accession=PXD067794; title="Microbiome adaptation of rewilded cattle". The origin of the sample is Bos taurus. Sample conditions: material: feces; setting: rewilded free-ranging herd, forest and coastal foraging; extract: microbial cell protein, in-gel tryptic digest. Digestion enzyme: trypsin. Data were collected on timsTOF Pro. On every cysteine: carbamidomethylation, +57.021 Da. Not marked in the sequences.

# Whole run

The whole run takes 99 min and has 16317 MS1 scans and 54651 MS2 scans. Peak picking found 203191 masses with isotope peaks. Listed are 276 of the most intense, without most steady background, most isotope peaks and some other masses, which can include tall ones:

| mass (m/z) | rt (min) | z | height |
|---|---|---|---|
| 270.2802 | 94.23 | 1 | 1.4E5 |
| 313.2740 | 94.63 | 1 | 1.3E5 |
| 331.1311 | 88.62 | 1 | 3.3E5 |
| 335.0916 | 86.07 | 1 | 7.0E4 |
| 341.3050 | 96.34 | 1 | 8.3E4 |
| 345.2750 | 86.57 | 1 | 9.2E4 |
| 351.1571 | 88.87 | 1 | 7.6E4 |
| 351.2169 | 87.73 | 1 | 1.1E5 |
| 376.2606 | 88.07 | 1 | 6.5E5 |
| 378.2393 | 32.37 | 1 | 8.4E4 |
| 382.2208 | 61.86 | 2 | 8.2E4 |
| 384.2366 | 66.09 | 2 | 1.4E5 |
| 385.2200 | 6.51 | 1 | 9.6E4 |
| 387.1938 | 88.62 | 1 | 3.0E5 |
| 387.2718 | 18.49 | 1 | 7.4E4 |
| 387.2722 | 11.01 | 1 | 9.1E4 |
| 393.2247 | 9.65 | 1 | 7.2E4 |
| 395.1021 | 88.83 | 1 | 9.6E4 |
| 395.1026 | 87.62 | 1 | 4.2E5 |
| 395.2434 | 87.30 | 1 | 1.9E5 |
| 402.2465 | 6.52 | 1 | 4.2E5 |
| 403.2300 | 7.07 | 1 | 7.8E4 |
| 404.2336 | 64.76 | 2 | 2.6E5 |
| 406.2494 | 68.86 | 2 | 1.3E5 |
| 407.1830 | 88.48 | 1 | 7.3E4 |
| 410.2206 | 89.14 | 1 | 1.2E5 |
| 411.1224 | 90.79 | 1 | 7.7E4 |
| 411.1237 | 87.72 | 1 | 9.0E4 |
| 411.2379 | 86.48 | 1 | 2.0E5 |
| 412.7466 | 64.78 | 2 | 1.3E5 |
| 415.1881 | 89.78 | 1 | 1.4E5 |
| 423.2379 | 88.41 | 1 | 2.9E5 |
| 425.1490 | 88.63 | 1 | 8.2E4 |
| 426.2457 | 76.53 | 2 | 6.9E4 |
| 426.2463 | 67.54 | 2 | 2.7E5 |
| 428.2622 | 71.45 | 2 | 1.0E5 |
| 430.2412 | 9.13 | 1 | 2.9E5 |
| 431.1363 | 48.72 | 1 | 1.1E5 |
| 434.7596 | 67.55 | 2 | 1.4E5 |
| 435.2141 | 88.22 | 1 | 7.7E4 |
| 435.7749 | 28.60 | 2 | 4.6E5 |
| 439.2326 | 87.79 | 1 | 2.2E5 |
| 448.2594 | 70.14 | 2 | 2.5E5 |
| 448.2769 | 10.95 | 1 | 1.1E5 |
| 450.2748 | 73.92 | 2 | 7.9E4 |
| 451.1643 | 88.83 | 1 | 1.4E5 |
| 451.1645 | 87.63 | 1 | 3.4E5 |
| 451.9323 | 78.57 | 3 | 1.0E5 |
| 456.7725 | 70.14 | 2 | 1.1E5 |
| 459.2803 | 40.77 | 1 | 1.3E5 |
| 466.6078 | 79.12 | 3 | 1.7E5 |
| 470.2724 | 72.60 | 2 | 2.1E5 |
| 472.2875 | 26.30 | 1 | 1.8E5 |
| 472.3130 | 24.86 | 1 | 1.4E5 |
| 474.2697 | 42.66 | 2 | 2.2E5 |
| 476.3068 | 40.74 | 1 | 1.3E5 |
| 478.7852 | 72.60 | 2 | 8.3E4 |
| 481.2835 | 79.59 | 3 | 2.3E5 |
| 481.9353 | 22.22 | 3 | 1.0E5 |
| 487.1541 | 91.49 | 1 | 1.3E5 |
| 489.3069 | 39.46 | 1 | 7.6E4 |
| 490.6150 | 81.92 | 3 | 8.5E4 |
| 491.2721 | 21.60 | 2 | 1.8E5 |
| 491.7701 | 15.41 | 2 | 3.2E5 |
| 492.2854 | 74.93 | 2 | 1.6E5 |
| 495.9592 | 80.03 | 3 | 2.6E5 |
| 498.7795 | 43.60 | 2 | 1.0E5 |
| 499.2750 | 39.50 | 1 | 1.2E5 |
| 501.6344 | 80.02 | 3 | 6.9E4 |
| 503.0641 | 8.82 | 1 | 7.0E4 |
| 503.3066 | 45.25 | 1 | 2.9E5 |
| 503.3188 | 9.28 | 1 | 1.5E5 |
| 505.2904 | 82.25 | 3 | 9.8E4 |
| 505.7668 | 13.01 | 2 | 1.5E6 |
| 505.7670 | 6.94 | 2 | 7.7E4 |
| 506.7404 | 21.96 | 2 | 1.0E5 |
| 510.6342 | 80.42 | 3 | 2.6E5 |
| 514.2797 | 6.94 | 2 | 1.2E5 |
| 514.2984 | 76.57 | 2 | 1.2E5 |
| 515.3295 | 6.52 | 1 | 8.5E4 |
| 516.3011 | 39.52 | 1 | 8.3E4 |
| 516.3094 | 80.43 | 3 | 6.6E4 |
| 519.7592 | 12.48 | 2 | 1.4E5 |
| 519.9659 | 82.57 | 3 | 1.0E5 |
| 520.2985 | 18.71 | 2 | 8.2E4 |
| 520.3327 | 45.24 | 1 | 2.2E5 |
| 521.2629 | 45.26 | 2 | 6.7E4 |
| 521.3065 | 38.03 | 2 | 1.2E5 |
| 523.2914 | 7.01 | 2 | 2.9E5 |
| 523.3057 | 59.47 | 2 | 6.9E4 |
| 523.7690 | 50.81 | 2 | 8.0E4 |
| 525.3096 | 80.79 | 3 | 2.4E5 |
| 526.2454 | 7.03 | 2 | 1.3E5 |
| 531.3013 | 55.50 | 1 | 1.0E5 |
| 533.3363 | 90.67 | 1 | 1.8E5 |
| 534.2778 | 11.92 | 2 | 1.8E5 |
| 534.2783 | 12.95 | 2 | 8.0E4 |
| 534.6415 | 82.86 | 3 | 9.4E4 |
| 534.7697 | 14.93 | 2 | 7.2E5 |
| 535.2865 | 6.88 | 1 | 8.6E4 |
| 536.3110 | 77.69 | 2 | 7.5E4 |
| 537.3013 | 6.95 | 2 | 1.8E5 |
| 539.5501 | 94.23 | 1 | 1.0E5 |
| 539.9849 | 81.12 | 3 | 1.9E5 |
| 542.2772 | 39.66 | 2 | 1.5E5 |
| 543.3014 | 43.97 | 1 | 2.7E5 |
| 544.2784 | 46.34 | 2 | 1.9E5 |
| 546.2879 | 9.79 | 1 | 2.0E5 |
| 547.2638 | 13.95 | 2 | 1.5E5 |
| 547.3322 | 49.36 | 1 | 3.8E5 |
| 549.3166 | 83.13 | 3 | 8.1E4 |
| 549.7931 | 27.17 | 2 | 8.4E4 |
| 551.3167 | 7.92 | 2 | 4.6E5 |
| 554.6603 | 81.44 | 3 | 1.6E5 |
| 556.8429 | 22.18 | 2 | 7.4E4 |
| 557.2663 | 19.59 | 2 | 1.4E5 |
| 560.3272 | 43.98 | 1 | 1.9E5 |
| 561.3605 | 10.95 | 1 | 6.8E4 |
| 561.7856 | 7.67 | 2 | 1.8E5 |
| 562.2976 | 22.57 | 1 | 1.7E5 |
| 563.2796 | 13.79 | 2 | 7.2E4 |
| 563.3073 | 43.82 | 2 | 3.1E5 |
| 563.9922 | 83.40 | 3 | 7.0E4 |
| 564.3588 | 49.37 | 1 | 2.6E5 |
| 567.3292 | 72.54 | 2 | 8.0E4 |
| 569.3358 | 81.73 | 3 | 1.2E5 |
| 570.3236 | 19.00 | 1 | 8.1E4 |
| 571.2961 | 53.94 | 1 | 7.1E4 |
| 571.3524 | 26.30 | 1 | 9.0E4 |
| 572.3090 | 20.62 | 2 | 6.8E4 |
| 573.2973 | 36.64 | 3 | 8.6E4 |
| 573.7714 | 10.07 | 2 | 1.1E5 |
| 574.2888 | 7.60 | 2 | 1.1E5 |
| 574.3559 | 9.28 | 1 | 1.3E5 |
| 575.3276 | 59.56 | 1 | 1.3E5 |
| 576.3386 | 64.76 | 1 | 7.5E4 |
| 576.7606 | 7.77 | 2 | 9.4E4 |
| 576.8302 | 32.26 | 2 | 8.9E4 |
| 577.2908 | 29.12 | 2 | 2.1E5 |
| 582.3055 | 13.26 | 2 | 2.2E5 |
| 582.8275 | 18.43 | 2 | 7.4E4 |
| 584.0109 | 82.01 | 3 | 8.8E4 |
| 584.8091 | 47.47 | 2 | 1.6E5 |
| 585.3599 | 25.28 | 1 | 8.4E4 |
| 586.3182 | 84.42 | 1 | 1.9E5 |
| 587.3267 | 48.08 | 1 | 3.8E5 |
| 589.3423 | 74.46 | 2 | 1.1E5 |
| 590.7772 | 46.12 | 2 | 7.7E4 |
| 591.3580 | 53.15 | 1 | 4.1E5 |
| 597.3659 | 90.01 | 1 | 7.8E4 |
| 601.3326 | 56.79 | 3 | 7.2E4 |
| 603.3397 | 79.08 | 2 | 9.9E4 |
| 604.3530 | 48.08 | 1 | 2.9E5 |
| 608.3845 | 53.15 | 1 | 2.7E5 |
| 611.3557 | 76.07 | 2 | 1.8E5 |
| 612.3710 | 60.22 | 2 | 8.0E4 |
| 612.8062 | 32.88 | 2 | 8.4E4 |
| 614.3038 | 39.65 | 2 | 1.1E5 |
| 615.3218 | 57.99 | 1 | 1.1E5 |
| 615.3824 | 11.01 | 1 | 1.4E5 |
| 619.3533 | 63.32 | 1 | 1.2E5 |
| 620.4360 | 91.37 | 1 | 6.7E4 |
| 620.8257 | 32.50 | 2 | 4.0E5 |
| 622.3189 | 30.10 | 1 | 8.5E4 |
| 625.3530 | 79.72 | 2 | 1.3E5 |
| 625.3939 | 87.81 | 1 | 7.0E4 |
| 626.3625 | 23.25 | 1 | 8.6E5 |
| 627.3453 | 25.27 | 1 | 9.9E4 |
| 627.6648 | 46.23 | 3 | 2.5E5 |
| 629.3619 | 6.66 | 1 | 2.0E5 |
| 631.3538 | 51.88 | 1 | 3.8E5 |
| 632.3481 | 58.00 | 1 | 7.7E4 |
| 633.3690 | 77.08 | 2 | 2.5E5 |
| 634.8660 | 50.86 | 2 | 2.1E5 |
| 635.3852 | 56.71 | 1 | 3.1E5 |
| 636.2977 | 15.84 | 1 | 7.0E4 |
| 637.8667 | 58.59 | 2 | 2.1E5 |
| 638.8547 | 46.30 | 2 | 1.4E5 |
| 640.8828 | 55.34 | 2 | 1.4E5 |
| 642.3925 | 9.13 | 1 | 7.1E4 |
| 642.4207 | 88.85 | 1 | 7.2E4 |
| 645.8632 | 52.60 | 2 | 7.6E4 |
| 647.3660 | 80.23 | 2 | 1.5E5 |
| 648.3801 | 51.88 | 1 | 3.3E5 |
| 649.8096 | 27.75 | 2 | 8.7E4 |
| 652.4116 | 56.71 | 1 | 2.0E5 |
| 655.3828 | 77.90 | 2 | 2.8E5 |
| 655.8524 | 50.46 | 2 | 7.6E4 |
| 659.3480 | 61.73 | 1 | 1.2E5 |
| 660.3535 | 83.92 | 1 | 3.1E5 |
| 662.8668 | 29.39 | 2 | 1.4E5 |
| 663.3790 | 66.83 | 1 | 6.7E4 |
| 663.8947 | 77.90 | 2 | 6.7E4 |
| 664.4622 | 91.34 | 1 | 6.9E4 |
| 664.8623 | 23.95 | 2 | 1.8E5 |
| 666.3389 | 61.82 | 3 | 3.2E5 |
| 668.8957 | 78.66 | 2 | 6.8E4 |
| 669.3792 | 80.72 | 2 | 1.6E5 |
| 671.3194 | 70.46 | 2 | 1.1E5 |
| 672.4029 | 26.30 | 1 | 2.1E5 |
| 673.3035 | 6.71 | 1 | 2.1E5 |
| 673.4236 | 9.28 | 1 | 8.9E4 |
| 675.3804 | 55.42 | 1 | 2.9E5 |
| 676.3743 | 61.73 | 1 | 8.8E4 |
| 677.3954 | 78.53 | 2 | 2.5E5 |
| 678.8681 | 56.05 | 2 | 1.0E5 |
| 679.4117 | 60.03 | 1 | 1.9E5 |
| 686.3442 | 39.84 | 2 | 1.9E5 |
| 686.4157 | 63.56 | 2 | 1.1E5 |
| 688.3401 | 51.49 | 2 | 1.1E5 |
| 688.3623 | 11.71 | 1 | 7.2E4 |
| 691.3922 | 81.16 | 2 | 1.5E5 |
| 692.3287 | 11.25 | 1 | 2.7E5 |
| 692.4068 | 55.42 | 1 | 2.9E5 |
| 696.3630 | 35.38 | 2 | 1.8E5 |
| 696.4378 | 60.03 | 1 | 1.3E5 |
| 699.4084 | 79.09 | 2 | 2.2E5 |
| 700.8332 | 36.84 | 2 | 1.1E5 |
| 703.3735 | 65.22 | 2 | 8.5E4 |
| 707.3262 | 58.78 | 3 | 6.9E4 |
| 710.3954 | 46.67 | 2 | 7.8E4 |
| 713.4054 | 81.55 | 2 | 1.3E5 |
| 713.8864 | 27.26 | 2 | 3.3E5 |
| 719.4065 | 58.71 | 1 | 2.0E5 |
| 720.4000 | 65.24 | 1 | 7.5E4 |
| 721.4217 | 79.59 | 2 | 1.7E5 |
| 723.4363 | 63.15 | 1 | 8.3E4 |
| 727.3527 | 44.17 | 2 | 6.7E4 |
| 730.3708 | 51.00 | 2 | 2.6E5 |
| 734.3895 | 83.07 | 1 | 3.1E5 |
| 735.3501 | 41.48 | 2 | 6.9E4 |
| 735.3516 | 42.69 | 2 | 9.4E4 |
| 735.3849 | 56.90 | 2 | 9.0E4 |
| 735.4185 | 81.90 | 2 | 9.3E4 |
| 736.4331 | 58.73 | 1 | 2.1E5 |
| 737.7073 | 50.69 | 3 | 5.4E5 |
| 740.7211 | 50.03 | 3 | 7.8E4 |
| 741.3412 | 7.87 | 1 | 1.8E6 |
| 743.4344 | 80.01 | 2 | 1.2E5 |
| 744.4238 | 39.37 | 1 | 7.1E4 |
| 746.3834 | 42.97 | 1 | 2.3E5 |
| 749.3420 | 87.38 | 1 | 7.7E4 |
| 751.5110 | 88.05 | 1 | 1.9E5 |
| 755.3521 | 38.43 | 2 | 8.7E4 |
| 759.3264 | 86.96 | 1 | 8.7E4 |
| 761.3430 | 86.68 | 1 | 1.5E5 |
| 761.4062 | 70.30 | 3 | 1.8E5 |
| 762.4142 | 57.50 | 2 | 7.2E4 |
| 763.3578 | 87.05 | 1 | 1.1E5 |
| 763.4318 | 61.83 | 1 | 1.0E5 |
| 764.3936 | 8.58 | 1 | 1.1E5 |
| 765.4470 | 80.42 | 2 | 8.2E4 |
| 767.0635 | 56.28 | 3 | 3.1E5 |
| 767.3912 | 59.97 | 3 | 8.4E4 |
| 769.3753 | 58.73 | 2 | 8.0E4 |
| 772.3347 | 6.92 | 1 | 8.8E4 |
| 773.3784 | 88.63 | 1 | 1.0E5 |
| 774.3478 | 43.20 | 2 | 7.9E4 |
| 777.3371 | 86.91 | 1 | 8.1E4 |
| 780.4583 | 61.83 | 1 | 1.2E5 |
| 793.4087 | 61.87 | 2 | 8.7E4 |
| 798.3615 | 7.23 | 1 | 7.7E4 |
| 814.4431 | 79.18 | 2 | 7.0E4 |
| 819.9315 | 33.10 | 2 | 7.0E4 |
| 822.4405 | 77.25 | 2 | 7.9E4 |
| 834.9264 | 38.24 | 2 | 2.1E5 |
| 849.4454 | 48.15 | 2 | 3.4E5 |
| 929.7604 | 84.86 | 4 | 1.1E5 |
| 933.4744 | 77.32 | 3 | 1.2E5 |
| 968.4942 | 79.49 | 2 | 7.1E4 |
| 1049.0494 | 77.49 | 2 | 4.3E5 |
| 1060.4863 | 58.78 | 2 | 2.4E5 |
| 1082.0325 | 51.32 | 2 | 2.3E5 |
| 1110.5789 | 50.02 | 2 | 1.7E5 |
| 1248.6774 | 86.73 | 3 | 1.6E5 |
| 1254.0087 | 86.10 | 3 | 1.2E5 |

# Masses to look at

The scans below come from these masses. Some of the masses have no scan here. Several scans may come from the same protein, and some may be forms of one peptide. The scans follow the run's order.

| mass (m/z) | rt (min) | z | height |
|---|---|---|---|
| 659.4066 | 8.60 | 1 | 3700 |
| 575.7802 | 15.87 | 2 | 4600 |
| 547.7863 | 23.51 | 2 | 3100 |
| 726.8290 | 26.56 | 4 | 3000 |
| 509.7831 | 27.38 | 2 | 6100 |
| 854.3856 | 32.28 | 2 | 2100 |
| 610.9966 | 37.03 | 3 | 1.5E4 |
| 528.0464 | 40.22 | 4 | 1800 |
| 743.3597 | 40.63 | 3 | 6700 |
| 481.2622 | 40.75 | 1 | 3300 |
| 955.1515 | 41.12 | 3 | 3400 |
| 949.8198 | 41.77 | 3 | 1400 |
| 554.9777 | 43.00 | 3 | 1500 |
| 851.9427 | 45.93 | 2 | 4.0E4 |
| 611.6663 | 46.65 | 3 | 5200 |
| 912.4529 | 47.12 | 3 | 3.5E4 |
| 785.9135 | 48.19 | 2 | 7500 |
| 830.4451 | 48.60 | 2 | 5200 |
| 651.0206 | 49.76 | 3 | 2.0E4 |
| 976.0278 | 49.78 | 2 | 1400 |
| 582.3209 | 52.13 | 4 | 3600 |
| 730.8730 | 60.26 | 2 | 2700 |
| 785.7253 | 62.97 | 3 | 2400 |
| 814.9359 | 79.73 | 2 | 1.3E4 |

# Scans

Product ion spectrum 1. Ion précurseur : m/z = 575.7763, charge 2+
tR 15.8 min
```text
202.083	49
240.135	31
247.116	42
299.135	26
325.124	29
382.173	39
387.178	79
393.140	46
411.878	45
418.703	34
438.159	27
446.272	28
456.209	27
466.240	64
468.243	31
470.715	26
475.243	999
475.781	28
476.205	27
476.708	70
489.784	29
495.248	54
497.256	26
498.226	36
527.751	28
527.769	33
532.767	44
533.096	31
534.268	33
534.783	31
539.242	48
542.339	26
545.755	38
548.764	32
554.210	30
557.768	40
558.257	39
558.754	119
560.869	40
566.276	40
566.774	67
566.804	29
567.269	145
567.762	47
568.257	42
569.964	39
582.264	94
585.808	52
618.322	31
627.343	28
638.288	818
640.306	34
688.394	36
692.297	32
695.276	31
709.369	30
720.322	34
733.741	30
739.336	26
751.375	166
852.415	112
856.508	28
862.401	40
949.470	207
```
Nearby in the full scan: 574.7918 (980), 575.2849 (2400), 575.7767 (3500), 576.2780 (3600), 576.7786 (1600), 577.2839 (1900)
Peak annotations: b2 at 202.08, b3 at 299.14, b4-H2O at 382.17, y8-H2O++ at 466.24, y8++ at 475.24, b5-H2O at 495.25, p-H2O++ at 566.77, p-NH3++ at 567.27, y5 at 638.29, y6 at 751.38, y7 at 852.42, b8 at 862.40, y8 at 949.47
Peptide: SNPTIGYENR
Reliability: 99%
From: Galectin-3-binding protein (LGALS3BP, A7E3W2)

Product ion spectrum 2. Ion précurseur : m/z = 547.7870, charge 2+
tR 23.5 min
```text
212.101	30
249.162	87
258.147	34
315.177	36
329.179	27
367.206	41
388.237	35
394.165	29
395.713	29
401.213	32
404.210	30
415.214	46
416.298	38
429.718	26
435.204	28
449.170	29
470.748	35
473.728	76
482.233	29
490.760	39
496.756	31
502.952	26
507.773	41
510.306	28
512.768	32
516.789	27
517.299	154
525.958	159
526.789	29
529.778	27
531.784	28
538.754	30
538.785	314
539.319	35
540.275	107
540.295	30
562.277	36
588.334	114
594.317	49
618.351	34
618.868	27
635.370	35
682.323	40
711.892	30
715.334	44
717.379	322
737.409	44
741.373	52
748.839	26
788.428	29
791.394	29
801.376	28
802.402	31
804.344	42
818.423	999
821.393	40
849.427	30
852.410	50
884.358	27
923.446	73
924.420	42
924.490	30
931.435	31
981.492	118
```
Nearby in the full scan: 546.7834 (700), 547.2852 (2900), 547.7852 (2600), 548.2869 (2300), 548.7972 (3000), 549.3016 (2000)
Peak annotations: a2 at 249.16, y2-H2O at 258.15, y3 at 404.21, y4 at 517.30, p-H2O++ at 538.79, y5 at 588.33, y6 at 717.38, b7-NH3 at 802.40, y7 at 818.42, b8-NH3 at 931.44, y8 at 981.49
Peptide: LYTEALQEK
Reliability: 95%
From: NAD(P)H oxidase (H2O2-forming) (DUOX2, E1BMS3)

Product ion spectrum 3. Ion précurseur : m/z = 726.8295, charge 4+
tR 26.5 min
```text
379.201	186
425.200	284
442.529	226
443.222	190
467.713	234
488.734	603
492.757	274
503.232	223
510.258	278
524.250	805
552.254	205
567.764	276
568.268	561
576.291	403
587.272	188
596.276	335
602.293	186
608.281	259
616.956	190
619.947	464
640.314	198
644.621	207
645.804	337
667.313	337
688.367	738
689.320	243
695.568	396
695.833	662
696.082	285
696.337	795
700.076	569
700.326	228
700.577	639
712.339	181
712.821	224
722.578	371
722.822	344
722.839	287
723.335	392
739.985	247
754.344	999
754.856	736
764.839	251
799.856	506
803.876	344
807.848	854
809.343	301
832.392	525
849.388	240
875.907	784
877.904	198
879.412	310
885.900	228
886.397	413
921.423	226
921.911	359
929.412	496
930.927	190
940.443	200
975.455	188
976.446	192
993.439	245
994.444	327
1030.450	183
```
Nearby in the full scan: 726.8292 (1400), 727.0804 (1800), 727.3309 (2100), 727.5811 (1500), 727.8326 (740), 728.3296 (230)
Peak annotations: b9++ at 488.73, b10++ at 524.25, b11++ at 567.76, b12-H2O++ at 587.27, b12++ at 596.28, y18+++ at 619.95, b13++ at 645.80, b6 at 688.37, b14++ at 689.32, p-NH3++++ at 722.58, y15++ at 807.85, y17++ at 885.90, y17++ 13C at 886.40, y18++ at 929.41, b9 at 976.45, y20++ at 993.44, b10-NH3 at 1030.45
Peptide: IKDAM(ox)ICAGASGVSSCM(diox)GDSGGPLVCKK
Reliability: 35%
From: Chymotrypsinogen A (P00766), if the peptide is right

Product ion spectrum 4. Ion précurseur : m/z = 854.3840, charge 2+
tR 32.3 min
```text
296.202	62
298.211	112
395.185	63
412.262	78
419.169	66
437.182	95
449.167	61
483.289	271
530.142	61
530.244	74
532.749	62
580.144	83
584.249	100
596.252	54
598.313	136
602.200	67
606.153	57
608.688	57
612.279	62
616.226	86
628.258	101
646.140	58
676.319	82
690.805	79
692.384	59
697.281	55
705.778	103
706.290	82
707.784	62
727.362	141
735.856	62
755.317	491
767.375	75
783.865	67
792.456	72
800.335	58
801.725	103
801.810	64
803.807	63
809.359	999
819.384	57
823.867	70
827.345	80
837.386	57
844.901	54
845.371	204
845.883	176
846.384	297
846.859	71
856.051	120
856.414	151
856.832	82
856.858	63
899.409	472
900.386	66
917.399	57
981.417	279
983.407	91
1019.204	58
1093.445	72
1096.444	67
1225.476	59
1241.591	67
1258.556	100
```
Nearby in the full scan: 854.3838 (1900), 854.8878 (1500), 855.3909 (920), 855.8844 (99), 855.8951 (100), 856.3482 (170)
Peak annotations: none made
Peptide: no peptide assigned

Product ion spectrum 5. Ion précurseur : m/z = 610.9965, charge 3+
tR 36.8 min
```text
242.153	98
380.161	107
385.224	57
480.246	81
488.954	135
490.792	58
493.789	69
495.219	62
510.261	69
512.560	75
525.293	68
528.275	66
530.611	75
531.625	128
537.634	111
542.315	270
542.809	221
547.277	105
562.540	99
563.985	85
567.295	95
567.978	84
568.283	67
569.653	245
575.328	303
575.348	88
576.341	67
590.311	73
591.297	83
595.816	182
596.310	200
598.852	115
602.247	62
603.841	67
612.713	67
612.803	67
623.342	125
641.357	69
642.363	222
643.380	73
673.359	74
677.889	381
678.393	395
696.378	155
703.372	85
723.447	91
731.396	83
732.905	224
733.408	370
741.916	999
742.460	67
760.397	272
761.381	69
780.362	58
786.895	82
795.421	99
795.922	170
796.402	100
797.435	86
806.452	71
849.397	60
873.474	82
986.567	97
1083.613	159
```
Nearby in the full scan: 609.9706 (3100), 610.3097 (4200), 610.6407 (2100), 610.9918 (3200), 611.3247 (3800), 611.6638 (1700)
Peak annotations: none made
Peptide: no reliable match

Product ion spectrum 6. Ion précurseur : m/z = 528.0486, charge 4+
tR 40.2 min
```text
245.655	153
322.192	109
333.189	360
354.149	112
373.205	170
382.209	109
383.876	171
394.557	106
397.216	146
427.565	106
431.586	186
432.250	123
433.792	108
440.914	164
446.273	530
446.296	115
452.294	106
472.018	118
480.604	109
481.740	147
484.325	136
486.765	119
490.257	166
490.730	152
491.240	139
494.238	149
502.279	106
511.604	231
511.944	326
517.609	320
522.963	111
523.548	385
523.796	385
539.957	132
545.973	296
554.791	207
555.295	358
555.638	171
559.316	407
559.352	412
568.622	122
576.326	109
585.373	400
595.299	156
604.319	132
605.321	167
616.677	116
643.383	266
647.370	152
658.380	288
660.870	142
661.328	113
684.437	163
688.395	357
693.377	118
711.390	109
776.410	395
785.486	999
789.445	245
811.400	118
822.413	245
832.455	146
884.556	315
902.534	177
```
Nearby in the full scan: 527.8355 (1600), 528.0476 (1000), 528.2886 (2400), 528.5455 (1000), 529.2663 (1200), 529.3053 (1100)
Peak annotations: b3 at 322.19, y3 at 333.19, b13+++ at 440.91, y4 at 446.27, b10-H2O++ at 481.74, b15+++ at 517.61, p-H2O++++ at 523.55, p-NH3++++ at 523.80, b11++ at 554.79, b16+++ at 555.30, y5 at 559.35, b12++ at 604.32, b18+++ at 616.68, b13++ at 660.87, y6 at 688.40, b14++ at 711.39, y7 at 789.45, b16++ at 832.46, y8 at 902.53
Peptide: HALKGAGTDEKVLTEIIASR
Reliability: 90%
From: Annexin A5 (ANXA5, P81287)

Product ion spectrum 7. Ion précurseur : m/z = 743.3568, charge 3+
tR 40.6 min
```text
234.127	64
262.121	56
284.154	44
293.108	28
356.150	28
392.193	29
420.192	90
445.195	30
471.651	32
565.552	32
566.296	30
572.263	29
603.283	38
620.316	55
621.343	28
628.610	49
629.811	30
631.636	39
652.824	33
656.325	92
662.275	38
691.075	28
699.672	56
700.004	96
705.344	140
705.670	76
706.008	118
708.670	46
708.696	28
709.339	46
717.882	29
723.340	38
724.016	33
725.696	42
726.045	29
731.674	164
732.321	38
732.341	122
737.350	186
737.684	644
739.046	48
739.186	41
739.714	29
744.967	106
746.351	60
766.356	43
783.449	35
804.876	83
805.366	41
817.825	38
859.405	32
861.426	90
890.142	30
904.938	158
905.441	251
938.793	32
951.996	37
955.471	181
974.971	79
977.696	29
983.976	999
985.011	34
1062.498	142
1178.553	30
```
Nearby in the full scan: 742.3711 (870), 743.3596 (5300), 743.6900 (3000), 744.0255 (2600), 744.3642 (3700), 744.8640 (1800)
Peak annotations: a2 at 234.13, b2 at 262.12, a4 at 392.19, b4 at 420.19, b6-NH3 at 603.28, b11++ at 629.81, y19+++ at 705.34, y13++ at 723.34, p-H2O+++ at 737.35, p-NH3+++ at 737.68, b14++ at 766.36, y14++ at 804.88, y15++ at 861.43, y16++ at 904.94, y16++ 13C at 905.44, y17++ at 955.47, y18-H2O++ at 974.97, y18++ at 983.98
Peptide: NFGTSLYSM(ox)IKGDTSGDYKK
Reliability: 90%
From: Annexin A5 (ANXA5, P81287)

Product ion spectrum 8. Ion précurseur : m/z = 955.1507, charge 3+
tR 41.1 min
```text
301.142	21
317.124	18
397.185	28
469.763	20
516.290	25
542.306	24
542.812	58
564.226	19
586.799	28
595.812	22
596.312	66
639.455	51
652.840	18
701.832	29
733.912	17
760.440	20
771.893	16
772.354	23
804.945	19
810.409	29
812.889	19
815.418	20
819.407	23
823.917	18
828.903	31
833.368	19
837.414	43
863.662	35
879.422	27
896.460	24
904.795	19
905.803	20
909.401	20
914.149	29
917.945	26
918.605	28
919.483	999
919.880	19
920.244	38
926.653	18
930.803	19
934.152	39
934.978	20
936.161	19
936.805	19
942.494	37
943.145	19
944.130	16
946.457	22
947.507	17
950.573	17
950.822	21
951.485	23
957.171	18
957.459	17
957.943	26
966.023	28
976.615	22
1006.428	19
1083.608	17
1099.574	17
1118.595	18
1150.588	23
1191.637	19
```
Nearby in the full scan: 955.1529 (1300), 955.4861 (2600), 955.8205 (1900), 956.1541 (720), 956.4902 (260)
Peak annotations: none made
Peptide: unidentified

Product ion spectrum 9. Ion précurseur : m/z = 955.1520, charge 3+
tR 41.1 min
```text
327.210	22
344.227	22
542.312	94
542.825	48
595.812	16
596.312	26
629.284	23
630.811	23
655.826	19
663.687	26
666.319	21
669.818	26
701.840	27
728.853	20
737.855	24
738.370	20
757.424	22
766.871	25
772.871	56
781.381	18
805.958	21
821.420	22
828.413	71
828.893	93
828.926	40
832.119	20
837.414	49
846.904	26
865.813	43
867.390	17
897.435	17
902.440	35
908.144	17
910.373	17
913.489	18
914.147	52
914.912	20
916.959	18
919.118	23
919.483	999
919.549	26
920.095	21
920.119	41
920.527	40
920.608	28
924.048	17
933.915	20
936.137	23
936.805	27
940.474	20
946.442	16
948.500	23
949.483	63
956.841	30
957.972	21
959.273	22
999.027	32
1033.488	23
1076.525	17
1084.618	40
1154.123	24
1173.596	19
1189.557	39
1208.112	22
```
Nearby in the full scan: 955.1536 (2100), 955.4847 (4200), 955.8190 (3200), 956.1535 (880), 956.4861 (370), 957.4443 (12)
Peak annotations: none made
Peptide: not identified

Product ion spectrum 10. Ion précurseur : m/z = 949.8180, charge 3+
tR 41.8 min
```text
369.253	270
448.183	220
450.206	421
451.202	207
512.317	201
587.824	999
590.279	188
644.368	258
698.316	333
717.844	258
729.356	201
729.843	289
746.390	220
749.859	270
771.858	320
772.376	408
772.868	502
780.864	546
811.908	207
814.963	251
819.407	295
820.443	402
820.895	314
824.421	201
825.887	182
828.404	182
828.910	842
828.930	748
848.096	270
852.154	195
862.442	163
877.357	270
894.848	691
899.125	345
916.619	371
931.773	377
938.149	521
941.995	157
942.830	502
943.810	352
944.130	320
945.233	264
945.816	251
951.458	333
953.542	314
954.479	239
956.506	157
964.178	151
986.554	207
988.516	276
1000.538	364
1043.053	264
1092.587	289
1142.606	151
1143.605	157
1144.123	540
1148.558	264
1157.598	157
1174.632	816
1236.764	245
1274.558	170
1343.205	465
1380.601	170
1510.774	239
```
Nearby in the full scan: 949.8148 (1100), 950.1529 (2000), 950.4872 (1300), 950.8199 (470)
Peak annotations: b4 at 450.21, y10++ at 587.82, y11++ at 644.37, b14-H2O++ at 771.86, b14-NH3++ at 772.38, b14++ at 780.86, b15-H2O++ at 828.40, b15-NH3++ at 828.91, b8 at 877.36, p-H2O+++ at 943.81, p-NH3+++ at 944.13, y20++ at 1142.61, y10-NH3 at 1157.60, y10 at 1174.63
Peptide: YTNANTPDRLQQASLPLLSNTNCKK
Reliability: 60%
From: Chymotrypsinogen A (P00766), if the peptide is right

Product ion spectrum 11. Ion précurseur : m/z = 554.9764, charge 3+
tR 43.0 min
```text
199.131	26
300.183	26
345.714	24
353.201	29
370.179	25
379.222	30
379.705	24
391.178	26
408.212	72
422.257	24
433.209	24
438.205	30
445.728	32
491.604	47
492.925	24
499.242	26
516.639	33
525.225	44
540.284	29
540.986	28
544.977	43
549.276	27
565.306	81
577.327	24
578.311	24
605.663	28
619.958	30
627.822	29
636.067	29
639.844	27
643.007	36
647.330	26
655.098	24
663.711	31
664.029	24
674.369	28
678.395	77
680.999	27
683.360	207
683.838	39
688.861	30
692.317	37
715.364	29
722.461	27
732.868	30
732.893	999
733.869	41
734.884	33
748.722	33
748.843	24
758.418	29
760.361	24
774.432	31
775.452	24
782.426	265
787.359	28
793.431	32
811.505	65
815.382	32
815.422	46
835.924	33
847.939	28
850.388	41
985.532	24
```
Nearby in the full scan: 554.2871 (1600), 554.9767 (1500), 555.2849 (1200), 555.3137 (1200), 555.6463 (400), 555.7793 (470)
Peak annotations: y4 at 565.31, y10++ at 639.84, y5 at 678.40, y11++ at 683.36, y12++ at 732.89, y13++ at 782.43, b9 at 985.53
Peptide: VVVSRSEIDLYNIR
Reliability: 99%
From: Annexin A5 (ANXA5, P81287)

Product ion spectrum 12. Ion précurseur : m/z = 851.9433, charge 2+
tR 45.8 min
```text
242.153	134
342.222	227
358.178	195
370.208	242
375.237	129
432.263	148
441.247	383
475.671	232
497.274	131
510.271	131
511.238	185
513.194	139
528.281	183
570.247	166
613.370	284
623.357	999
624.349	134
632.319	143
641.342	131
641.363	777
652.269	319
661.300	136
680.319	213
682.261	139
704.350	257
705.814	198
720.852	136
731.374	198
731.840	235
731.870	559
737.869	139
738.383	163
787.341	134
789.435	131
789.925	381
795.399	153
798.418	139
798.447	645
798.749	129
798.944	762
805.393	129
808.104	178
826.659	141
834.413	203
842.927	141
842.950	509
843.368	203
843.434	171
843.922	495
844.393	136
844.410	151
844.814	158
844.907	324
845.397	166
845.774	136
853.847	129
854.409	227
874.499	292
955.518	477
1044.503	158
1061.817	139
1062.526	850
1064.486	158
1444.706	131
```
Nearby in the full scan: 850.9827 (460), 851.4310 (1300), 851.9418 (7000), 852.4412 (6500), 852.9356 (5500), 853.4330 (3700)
Peak annotations: none made
Peptide: no reliable match

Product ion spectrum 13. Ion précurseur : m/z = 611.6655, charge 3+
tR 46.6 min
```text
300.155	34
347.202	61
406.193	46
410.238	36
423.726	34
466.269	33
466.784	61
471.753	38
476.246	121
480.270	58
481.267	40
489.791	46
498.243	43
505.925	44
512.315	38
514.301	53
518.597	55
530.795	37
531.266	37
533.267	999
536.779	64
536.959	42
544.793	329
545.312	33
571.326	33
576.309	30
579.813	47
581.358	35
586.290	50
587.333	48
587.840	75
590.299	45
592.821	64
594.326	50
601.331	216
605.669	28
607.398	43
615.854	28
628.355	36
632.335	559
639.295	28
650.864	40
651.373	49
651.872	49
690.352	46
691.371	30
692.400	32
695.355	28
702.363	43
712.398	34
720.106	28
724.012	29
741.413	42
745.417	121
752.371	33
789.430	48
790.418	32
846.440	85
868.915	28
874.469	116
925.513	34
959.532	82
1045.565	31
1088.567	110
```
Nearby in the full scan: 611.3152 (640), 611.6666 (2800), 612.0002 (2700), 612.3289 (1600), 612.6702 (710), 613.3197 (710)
Peak annotations: b7++ at 423.73, b8-NH3++ at 471.75, b8++ at 480.27, y4 at 533.27, b9++ at 544.79, b10++ at 594.33, p-H2O+++ at 605.67, b11++ at 650.86, y6 at 745.42, b7 at 846.44, y7 at 874.47, b8 at 959.53, b9 at 1088.57
Peptide: LKESEKMLEVLQEEK
Reliability: 30%
From: Centrosomal protein of 63 kDa (CEP63, E1BDP9), if the peptide is right

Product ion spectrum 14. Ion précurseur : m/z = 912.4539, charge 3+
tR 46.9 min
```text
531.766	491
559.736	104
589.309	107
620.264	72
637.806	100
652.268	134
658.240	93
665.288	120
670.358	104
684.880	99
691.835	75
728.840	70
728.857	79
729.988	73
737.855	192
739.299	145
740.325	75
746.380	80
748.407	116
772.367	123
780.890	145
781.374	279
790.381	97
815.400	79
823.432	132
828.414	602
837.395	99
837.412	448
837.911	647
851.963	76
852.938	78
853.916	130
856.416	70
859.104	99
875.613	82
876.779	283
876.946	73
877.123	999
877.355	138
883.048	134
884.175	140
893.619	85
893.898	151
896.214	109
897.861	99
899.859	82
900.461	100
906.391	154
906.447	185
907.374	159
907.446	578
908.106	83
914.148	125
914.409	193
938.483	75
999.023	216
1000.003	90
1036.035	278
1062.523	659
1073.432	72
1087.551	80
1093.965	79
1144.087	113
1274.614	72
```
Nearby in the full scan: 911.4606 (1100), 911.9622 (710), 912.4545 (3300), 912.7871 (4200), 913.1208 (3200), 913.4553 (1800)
Peak annotations: none made
Peptide: no reliable match

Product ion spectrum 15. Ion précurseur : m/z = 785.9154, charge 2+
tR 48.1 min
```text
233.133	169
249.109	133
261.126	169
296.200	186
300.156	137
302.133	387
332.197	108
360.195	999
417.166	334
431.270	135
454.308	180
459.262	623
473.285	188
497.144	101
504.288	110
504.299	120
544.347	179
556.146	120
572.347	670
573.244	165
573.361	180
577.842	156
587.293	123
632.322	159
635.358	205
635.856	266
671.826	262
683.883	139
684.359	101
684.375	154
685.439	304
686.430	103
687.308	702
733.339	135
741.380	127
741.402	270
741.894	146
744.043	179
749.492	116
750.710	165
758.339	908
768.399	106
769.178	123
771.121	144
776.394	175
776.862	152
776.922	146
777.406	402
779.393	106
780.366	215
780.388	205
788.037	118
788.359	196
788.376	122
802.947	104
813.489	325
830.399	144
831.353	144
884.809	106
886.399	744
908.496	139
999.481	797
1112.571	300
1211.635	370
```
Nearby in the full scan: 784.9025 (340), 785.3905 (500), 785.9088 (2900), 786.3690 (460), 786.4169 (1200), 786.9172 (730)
Peak annotations: a2 at 233.13, b2 at 261.13, y3 at 302.13, a3 at 332.20, b3 at 360.20, y4 at 417.17, a4 at 431.27, b4 at 459.26, b5 at 572.35, b10++ at 577.84, b11++ at 635.36, b11++ 13C at 635.86, b12++ at 683.88, b6 at 685.44, y6 at 687.31, b13++ at 741.40, b7-CH4SO at 749.49, y7 at 758.34, p-H2O++ at 776.92, p-NH3++ at 777.41, b7 at 813.49, y8 at 886.40, y9 at 999.48, y10 at 1112.57, y11 at 1211.64
Peptide: M(ox)LVVLLQANRDPDA
Reliability: 99%
From: Annexin A5 (ANXA5, P81287)

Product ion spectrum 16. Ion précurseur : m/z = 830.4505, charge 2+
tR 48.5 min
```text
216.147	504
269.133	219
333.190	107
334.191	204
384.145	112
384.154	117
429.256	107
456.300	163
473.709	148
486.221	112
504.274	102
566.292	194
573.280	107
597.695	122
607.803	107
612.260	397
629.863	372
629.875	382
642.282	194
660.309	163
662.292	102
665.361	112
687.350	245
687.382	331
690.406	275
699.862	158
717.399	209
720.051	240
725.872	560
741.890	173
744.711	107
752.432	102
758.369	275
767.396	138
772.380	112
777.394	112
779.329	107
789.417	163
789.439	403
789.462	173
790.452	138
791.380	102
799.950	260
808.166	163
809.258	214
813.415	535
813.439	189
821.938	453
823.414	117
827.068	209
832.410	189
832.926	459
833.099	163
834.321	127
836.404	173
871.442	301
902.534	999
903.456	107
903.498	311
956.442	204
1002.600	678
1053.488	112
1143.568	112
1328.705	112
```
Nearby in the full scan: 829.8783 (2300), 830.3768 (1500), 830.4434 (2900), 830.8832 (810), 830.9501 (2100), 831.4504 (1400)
Against scan 6, the neutral mass is about 449.28 Da lighter. The peaks in common include that scan's y3, y7 and y8.
Peak annotations: y3 at 333.19, b5-H2O at 384.15, y11++ at 629.88, b7-NH3 at 642.28, y12++ at 687.38, b8 at 758.37, y7 at 789.44, p-NH3++ at 821.94, b9 at 871.44, y8 at 902.53
Peptide: GAGTDEKVLTEIIASR
Reliability: 90%
From: Annexin A5 (ANXA5, P81287)

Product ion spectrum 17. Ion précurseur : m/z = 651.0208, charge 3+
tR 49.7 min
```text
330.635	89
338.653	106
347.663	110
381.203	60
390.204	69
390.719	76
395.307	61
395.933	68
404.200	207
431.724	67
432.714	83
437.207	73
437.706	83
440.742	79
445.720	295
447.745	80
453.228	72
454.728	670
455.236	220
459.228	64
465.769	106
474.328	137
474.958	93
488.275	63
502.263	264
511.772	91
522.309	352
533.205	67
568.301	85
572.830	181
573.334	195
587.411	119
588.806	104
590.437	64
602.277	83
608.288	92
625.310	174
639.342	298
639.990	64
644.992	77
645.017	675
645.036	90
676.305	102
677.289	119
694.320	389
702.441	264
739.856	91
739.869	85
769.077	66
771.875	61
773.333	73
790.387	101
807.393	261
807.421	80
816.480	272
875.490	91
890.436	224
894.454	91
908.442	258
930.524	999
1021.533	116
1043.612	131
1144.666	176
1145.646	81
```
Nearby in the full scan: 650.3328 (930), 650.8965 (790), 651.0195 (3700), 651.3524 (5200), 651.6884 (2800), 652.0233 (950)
Peak annotations: b6-H2O++ at 338.65, b6++ at 347.66, b7++ at 404.20, b8-H2O++ at 445.72, b8++ at 454.73, y8++ at 465.77, y4 at 474.33, b9-H2O++ at 502.26, y9++ at 522.31, b10++ at 568.30, y10++ at 572.83, y10++ 13C at 573.33, y5 at 587.41, b11++ at 625.31, p-H2O+++ at 645.02, b6-H2O at 676.31, b6-NH3 at 677.29, b6 at 694.32, y6 at 702.44, b7-NH3 at 790.39, b7 at 807.39, y7 at 816.48, y15++ at 875.49, b8-H2O at 890.44, b16-NH3++ at 894.45, b8 at 908.44, y8 at 930.52, b9 at 1021.53, y9 at 1043.61, y10 at 1144.67
Peptide: NSKYNSLTINNDITLLK
Reliability: 99%
From: Chymotrypsinogen A (P00766)

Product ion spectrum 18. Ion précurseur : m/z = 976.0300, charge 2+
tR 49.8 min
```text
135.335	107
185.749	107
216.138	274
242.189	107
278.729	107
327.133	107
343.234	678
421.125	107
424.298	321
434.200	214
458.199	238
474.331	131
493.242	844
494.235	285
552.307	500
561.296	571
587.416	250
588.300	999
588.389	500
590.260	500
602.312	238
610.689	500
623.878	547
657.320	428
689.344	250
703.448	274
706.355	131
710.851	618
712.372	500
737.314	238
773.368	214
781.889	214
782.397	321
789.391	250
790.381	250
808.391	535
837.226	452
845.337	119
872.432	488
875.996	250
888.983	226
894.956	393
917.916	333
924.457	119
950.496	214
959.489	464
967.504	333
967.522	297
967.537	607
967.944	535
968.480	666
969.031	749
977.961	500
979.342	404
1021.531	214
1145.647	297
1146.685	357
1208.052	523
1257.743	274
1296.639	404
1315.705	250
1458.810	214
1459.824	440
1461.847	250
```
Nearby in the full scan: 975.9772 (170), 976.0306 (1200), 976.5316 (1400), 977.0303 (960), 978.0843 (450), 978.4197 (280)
Same neutral mass as scan 17, at another charge and at about the same time. The peaks in common include that scan's b9, y4 and y5.
Peak annotations: y2-H2O at 242.19, y4 at 474.33, b4 at 493.24, y5 at 587.42, b5-NH3 at 590.26, b7-H2O at 789.39, b7-NH3 at 790.38, p-NH3++ at 967.52, b9 at 1021.53, y11 at 1257.74, y13 at 1458.81
Peptide: NSKYNSLTINNDITLLK
Reliability: 90%
From: Chymotrypsinogen A (P00766)

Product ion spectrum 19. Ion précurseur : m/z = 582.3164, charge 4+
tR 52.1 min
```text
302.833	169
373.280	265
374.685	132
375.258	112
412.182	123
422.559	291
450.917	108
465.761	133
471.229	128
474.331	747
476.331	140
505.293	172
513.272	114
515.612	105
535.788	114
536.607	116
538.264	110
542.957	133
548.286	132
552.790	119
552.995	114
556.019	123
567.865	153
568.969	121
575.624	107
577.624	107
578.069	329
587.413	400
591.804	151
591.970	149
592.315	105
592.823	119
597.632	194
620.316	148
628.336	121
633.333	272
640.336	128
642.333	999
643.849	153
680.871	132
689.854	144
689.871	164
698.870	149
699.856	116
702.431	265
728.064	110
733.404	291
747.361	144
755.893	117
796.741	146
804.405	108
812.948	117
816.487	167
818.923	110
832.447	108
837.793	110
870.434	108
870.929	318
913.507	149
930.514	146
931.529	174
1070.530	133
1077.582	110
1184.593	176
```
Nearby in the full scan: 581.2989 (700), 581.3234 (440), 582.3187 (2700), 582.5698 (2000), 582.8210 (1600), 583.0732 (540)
Peak annotations: y3 at 373.28, y8++ at 465.76, y4 at 474.33, p-NH3++++ at 578.07, y5 at 587.41, b10++ at 591.80, b11-H2O++ at 633.33, b11++ at 642.33, b12-H2O++ at 689.87, b12++ at 698.87, y6 at 702.43, b13++ at 755.89, b14-NH3++ at 804.41, y7 at 816.49, b15++ at 870.43, y8-NH3 at 913.51, y8 at 930.51
Peptide: VFKNSKYN(deam)SLTINNDITLLK
Reliability: 45%
Close rivals: VFKN(deam)SKYNSLTINNDITLLK - 40%
From: Chymotrypsinogen A (P00766)

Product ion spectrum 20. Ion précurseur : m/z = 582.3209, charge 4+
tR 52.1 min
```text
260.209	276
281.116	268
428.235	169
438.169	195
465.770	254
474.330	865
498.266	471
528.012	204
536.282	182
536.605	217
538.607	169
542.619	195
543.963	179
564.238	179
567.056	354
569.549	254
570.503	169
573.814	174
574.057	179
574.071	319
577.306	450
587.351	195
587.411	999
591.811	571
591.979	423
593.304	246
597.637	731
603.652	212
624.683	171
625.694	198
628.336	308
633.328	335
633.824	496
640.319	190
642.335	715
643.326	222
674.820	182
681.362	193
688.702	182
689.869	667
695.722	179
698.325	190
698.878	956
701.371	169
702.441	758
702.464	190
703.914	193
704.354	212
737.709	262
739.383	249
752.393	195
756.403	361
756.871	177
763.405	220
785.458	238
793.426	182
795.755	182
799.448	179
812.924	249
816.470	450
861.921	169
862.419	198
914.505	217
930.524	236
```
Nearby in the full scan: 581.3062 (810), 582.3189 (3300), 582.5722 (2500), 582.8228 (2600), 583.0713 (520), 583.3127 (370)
Against scan 17, the neutral mass is about 375.21 Da heavier. Shared peaks include that scan's y4, y5, y6, y7, y8 and y8++. Shifted by that mass, divided by the ion's charge: that scan's b7++ to 591.81 (b10++ here), b8++ to 642.34 (b11++ here), b11++ to 812.92 (b14++ here).
Peak annotations: y8++ at 465.77, y4 at 474.33, b5 at 577.31, y5 at 587.41, b10++ at 591.81, b11-H2O++ at 633.33, b11-NH3++ at 633.82, b11++ at 642.34, b12-H2O++ at 689.87, b12++ at 698.88, y6 at 702.44, y7-NH3 at 799.45, b14++ at 812.92, y7 at 816.47, b15-NH3++ at 861.92, b15-NH3++ 13C at 862.42, y8 at 930.52
Peptide: VFKN(deam)SKYNSLTINNDITLLK
Reliability: 50%
Close rivals: VFKNSKYN(deam)SLTINNDITLLK - 30%
From: Chymotrypsinogen A (P00766)

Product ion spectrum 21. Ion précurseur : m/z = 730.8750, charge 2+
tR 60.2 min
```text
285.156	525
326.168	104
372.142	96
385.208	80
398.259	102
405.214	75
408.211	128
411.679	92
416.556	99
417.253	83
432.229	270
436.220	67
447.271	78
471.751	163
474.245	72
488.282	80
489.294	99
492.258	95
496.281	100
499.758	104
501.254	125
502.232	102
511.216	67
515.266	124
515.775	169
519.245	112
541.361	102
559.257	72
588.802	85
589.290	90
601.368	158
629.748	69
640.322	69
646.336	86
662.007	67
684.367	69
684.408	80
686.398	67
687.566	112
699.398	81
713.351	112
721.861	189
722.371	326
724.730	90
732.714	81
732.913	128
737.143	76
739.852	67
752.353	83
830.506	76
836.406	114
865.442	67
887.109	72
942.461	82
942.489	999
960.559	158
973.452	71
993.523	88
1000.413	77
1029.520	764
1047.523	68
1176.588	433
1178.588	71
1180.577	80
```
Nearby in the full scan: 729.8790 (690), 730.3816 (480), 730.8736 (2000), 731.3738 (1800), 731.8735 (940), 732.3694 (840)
Peak annotations: b3 at 285.16, internal GLFS at 405.21, y3 at 417.25, b4 at 432.23, y8++ at 471.75, y4 at 488.28, b5-H2O at 501.25, b5-NH3 at 502.23, y9++ at 515.27, y10++ at 588.80, y5 at 601.37, p-H2O++ at 721.86, p-NH3++ at 722.37, y8 at 942.49, b9 at 973.45, y9 at 1029.52, y10 at 1176.59
Peptide: NGLFSPDEIAEIR
Reliability: 99%
From: NAD(P)H oxidase (H2O2-forming) (DUOX2, E1BMS3)

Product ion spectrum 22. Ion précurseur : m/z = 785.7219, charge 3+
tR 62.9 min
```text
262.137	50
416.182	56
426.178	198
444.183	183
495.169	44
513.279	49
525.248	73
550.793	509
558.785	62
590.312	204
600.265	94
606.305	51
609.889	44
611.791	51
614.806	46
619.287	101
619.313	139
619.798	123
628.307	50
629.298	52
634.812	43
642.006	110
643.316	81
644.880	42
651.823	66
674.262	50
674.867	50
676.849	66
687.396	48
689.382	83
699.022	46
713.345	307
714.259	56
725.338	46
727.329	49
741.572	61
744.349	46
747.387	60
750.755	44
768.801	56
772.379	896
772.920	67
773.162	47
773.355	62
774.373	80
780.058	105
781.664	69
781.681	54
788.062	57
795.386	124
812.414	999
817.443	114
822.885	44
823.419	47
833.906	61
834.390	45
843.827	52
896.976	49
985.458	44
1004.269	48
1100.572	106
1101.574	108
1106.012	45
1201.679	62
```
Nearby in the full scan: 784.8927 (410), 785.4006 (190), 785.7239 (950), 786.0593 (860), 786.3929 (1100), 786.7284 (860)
Peak annotations: y2 at 262.14, y9++ at 550.79, y5 at 590.31, y6 at 689.38, b7 at 713.35, y13++ at 772.38, b8-NH3 at 795.39, b8 at 812.41, y7 at 817.44, y9 at 1100.57, y9 13C at 1101.57
Peptide: IVNGEEAVP(ox)GSWPWQVSLQDK
Reliability: 25%
Close rivals: IVNGEEAVPGSW(ox)PWQVSLQDK - 15%
From: Chymotrypsinogen A (P00766), if the peptide is right

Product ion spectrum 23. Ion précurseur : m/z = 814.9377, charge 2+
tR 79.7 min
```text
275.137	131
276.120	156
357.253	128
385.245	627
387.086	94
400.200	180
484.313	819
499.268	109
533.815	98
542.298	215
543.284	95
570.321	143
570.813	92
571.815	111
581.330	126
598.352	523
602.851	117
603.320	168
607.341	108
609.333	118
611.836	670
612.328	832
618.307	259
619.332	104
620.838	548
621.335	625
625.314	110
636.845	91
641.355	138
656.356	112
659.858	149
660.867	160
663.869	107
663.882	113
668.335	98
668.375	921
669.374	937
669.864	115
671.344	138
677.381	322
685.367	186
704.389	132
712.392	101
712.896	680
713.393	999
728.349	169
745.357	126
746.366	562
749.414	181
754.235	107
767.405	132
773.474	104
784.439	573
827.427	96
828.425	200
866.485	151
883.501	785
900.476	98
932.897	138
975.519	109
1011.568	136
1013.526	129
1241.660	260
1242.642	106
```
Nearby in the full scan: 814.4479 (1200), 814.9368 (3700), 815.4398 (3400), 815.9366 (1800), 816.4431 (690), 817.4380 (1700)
Peak annotations: y3 at 276.12, b4 at 385.25, internal VNW at 400.20, b5 at 484.31, internal VNWV at 499.27, b6-NH3 at 581.33, b6 at 598.35, y6 at 618.31, y7-H2O at 728.35, y7 at 746.37, b7-NH3 at 767.41, b7 at 784.44, y8-H2O at 827.43, y8-NH3 at 828.43, b8-NH3 at 866.49, b8 at 883.50, b9 at 1011.57
Peptide: VTALVNWVQQTLAAN(deam)
Reliability: 85%
Close rivals: VTALVNWVQQ(deam)TLAAN - 10%
From: Chymotrypsinogen A (P00766)

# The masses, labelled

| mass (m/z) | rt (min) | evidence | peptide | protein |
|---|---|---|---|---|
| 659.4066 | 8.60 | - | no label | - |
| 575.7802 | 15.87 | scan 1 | SNPTIGYENR | LGALS3BP |
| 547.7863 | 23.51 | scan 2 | LYTEALQEK | DUOX2 |
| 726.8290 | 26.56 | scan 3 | IKDAM(ox)ICAGASGVSSCM(diox)GDSGGPLVCKK (only a guess) | Chymotrypsinogen A (P00766), if the peptide is right |
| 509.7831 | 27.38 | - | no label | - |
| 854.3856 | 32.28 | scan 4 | no label | - |
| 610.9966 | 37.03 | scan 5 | no label | - |
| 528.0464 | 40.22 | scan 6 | HALKGAGTDEKVLTEIIASR | ANXA5 |
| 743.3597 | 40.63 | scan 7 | NFGTSLYSM(ox)IKGDTSGDYKK | ANXA5 |
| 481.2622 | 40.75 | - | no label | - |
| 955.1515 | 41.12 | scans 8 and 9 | no label | - |
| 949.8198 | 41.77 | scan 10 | YTNANTPDRLQQASLPLLSNTNCKK (uncertain) | Chymotrypsinogen A (P00766), if the peptide is right |
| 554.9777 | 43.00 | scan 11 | VVVSRSEIDLYNIR | ANXA5 |
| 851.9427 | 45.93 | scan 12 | no label | - |
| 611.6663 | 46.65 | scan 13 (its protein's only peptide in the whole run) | LKESEKMLEVLQEEK (only a guess) | CEP63, if the peptide is right (rests on one peptide) |
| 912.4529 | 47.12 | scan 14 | no label | - |
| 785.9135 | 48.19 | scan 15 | M(ox)LVVLLQANRDPDA | ANXA5 |
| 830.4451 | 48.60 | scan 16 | GAGTDEKVLTEIIASR | ANXA5 |
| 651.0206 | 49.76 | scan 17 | NSKYNSLTINNDITLLK | Chymotrypsinogen A (P00766) |
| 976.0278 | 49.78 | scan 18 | NSKYNSLTINNDITLLK | Chymotrypsinogen A (P00766) |
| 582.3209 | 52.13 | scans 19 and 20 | VFKN(deam)SKYNSLTINNDITLLK (site uncertain) | Chymotrypsinogen A (P00766) |
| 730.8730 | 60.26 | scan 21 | NGLFSPDEIAEIR | DUOX2 |
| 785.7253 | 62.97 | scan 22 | IVNGEEAVP(ox)GSWPWQVSLQDK (only a guess) | Chymotrypsinogen A (P00766), if the peptide is right |
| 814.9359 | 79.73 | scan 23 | VTALVNWVQQTLAAN(deam) (site uncertain) | Chymotrypsinogen A (P00766) |

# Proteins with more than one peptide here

- Scans 2 and 21: 2 peptides of NAD(P)H oxidase (H2O2-forming) (DUOX2, E1BMS3). These scans cover residues 524-536 and 1007-1015 of its 1545 residues.
- Scans 6, 7, 11, 15 and 16: 5 peptides of Annexin A5 (ANXA5, P81287). These scans cover residues 98-117, 152-165, 272-285 and 291-310 of its 321 residues.
- Scans 17, 18, 19, 20 and 23: 3 peptides of Chymotrypsinogen A (P00766). These scans cover residues 88-107 and 231-245 of its 245 residues. Scans 3, 10 and 22 may belong here too.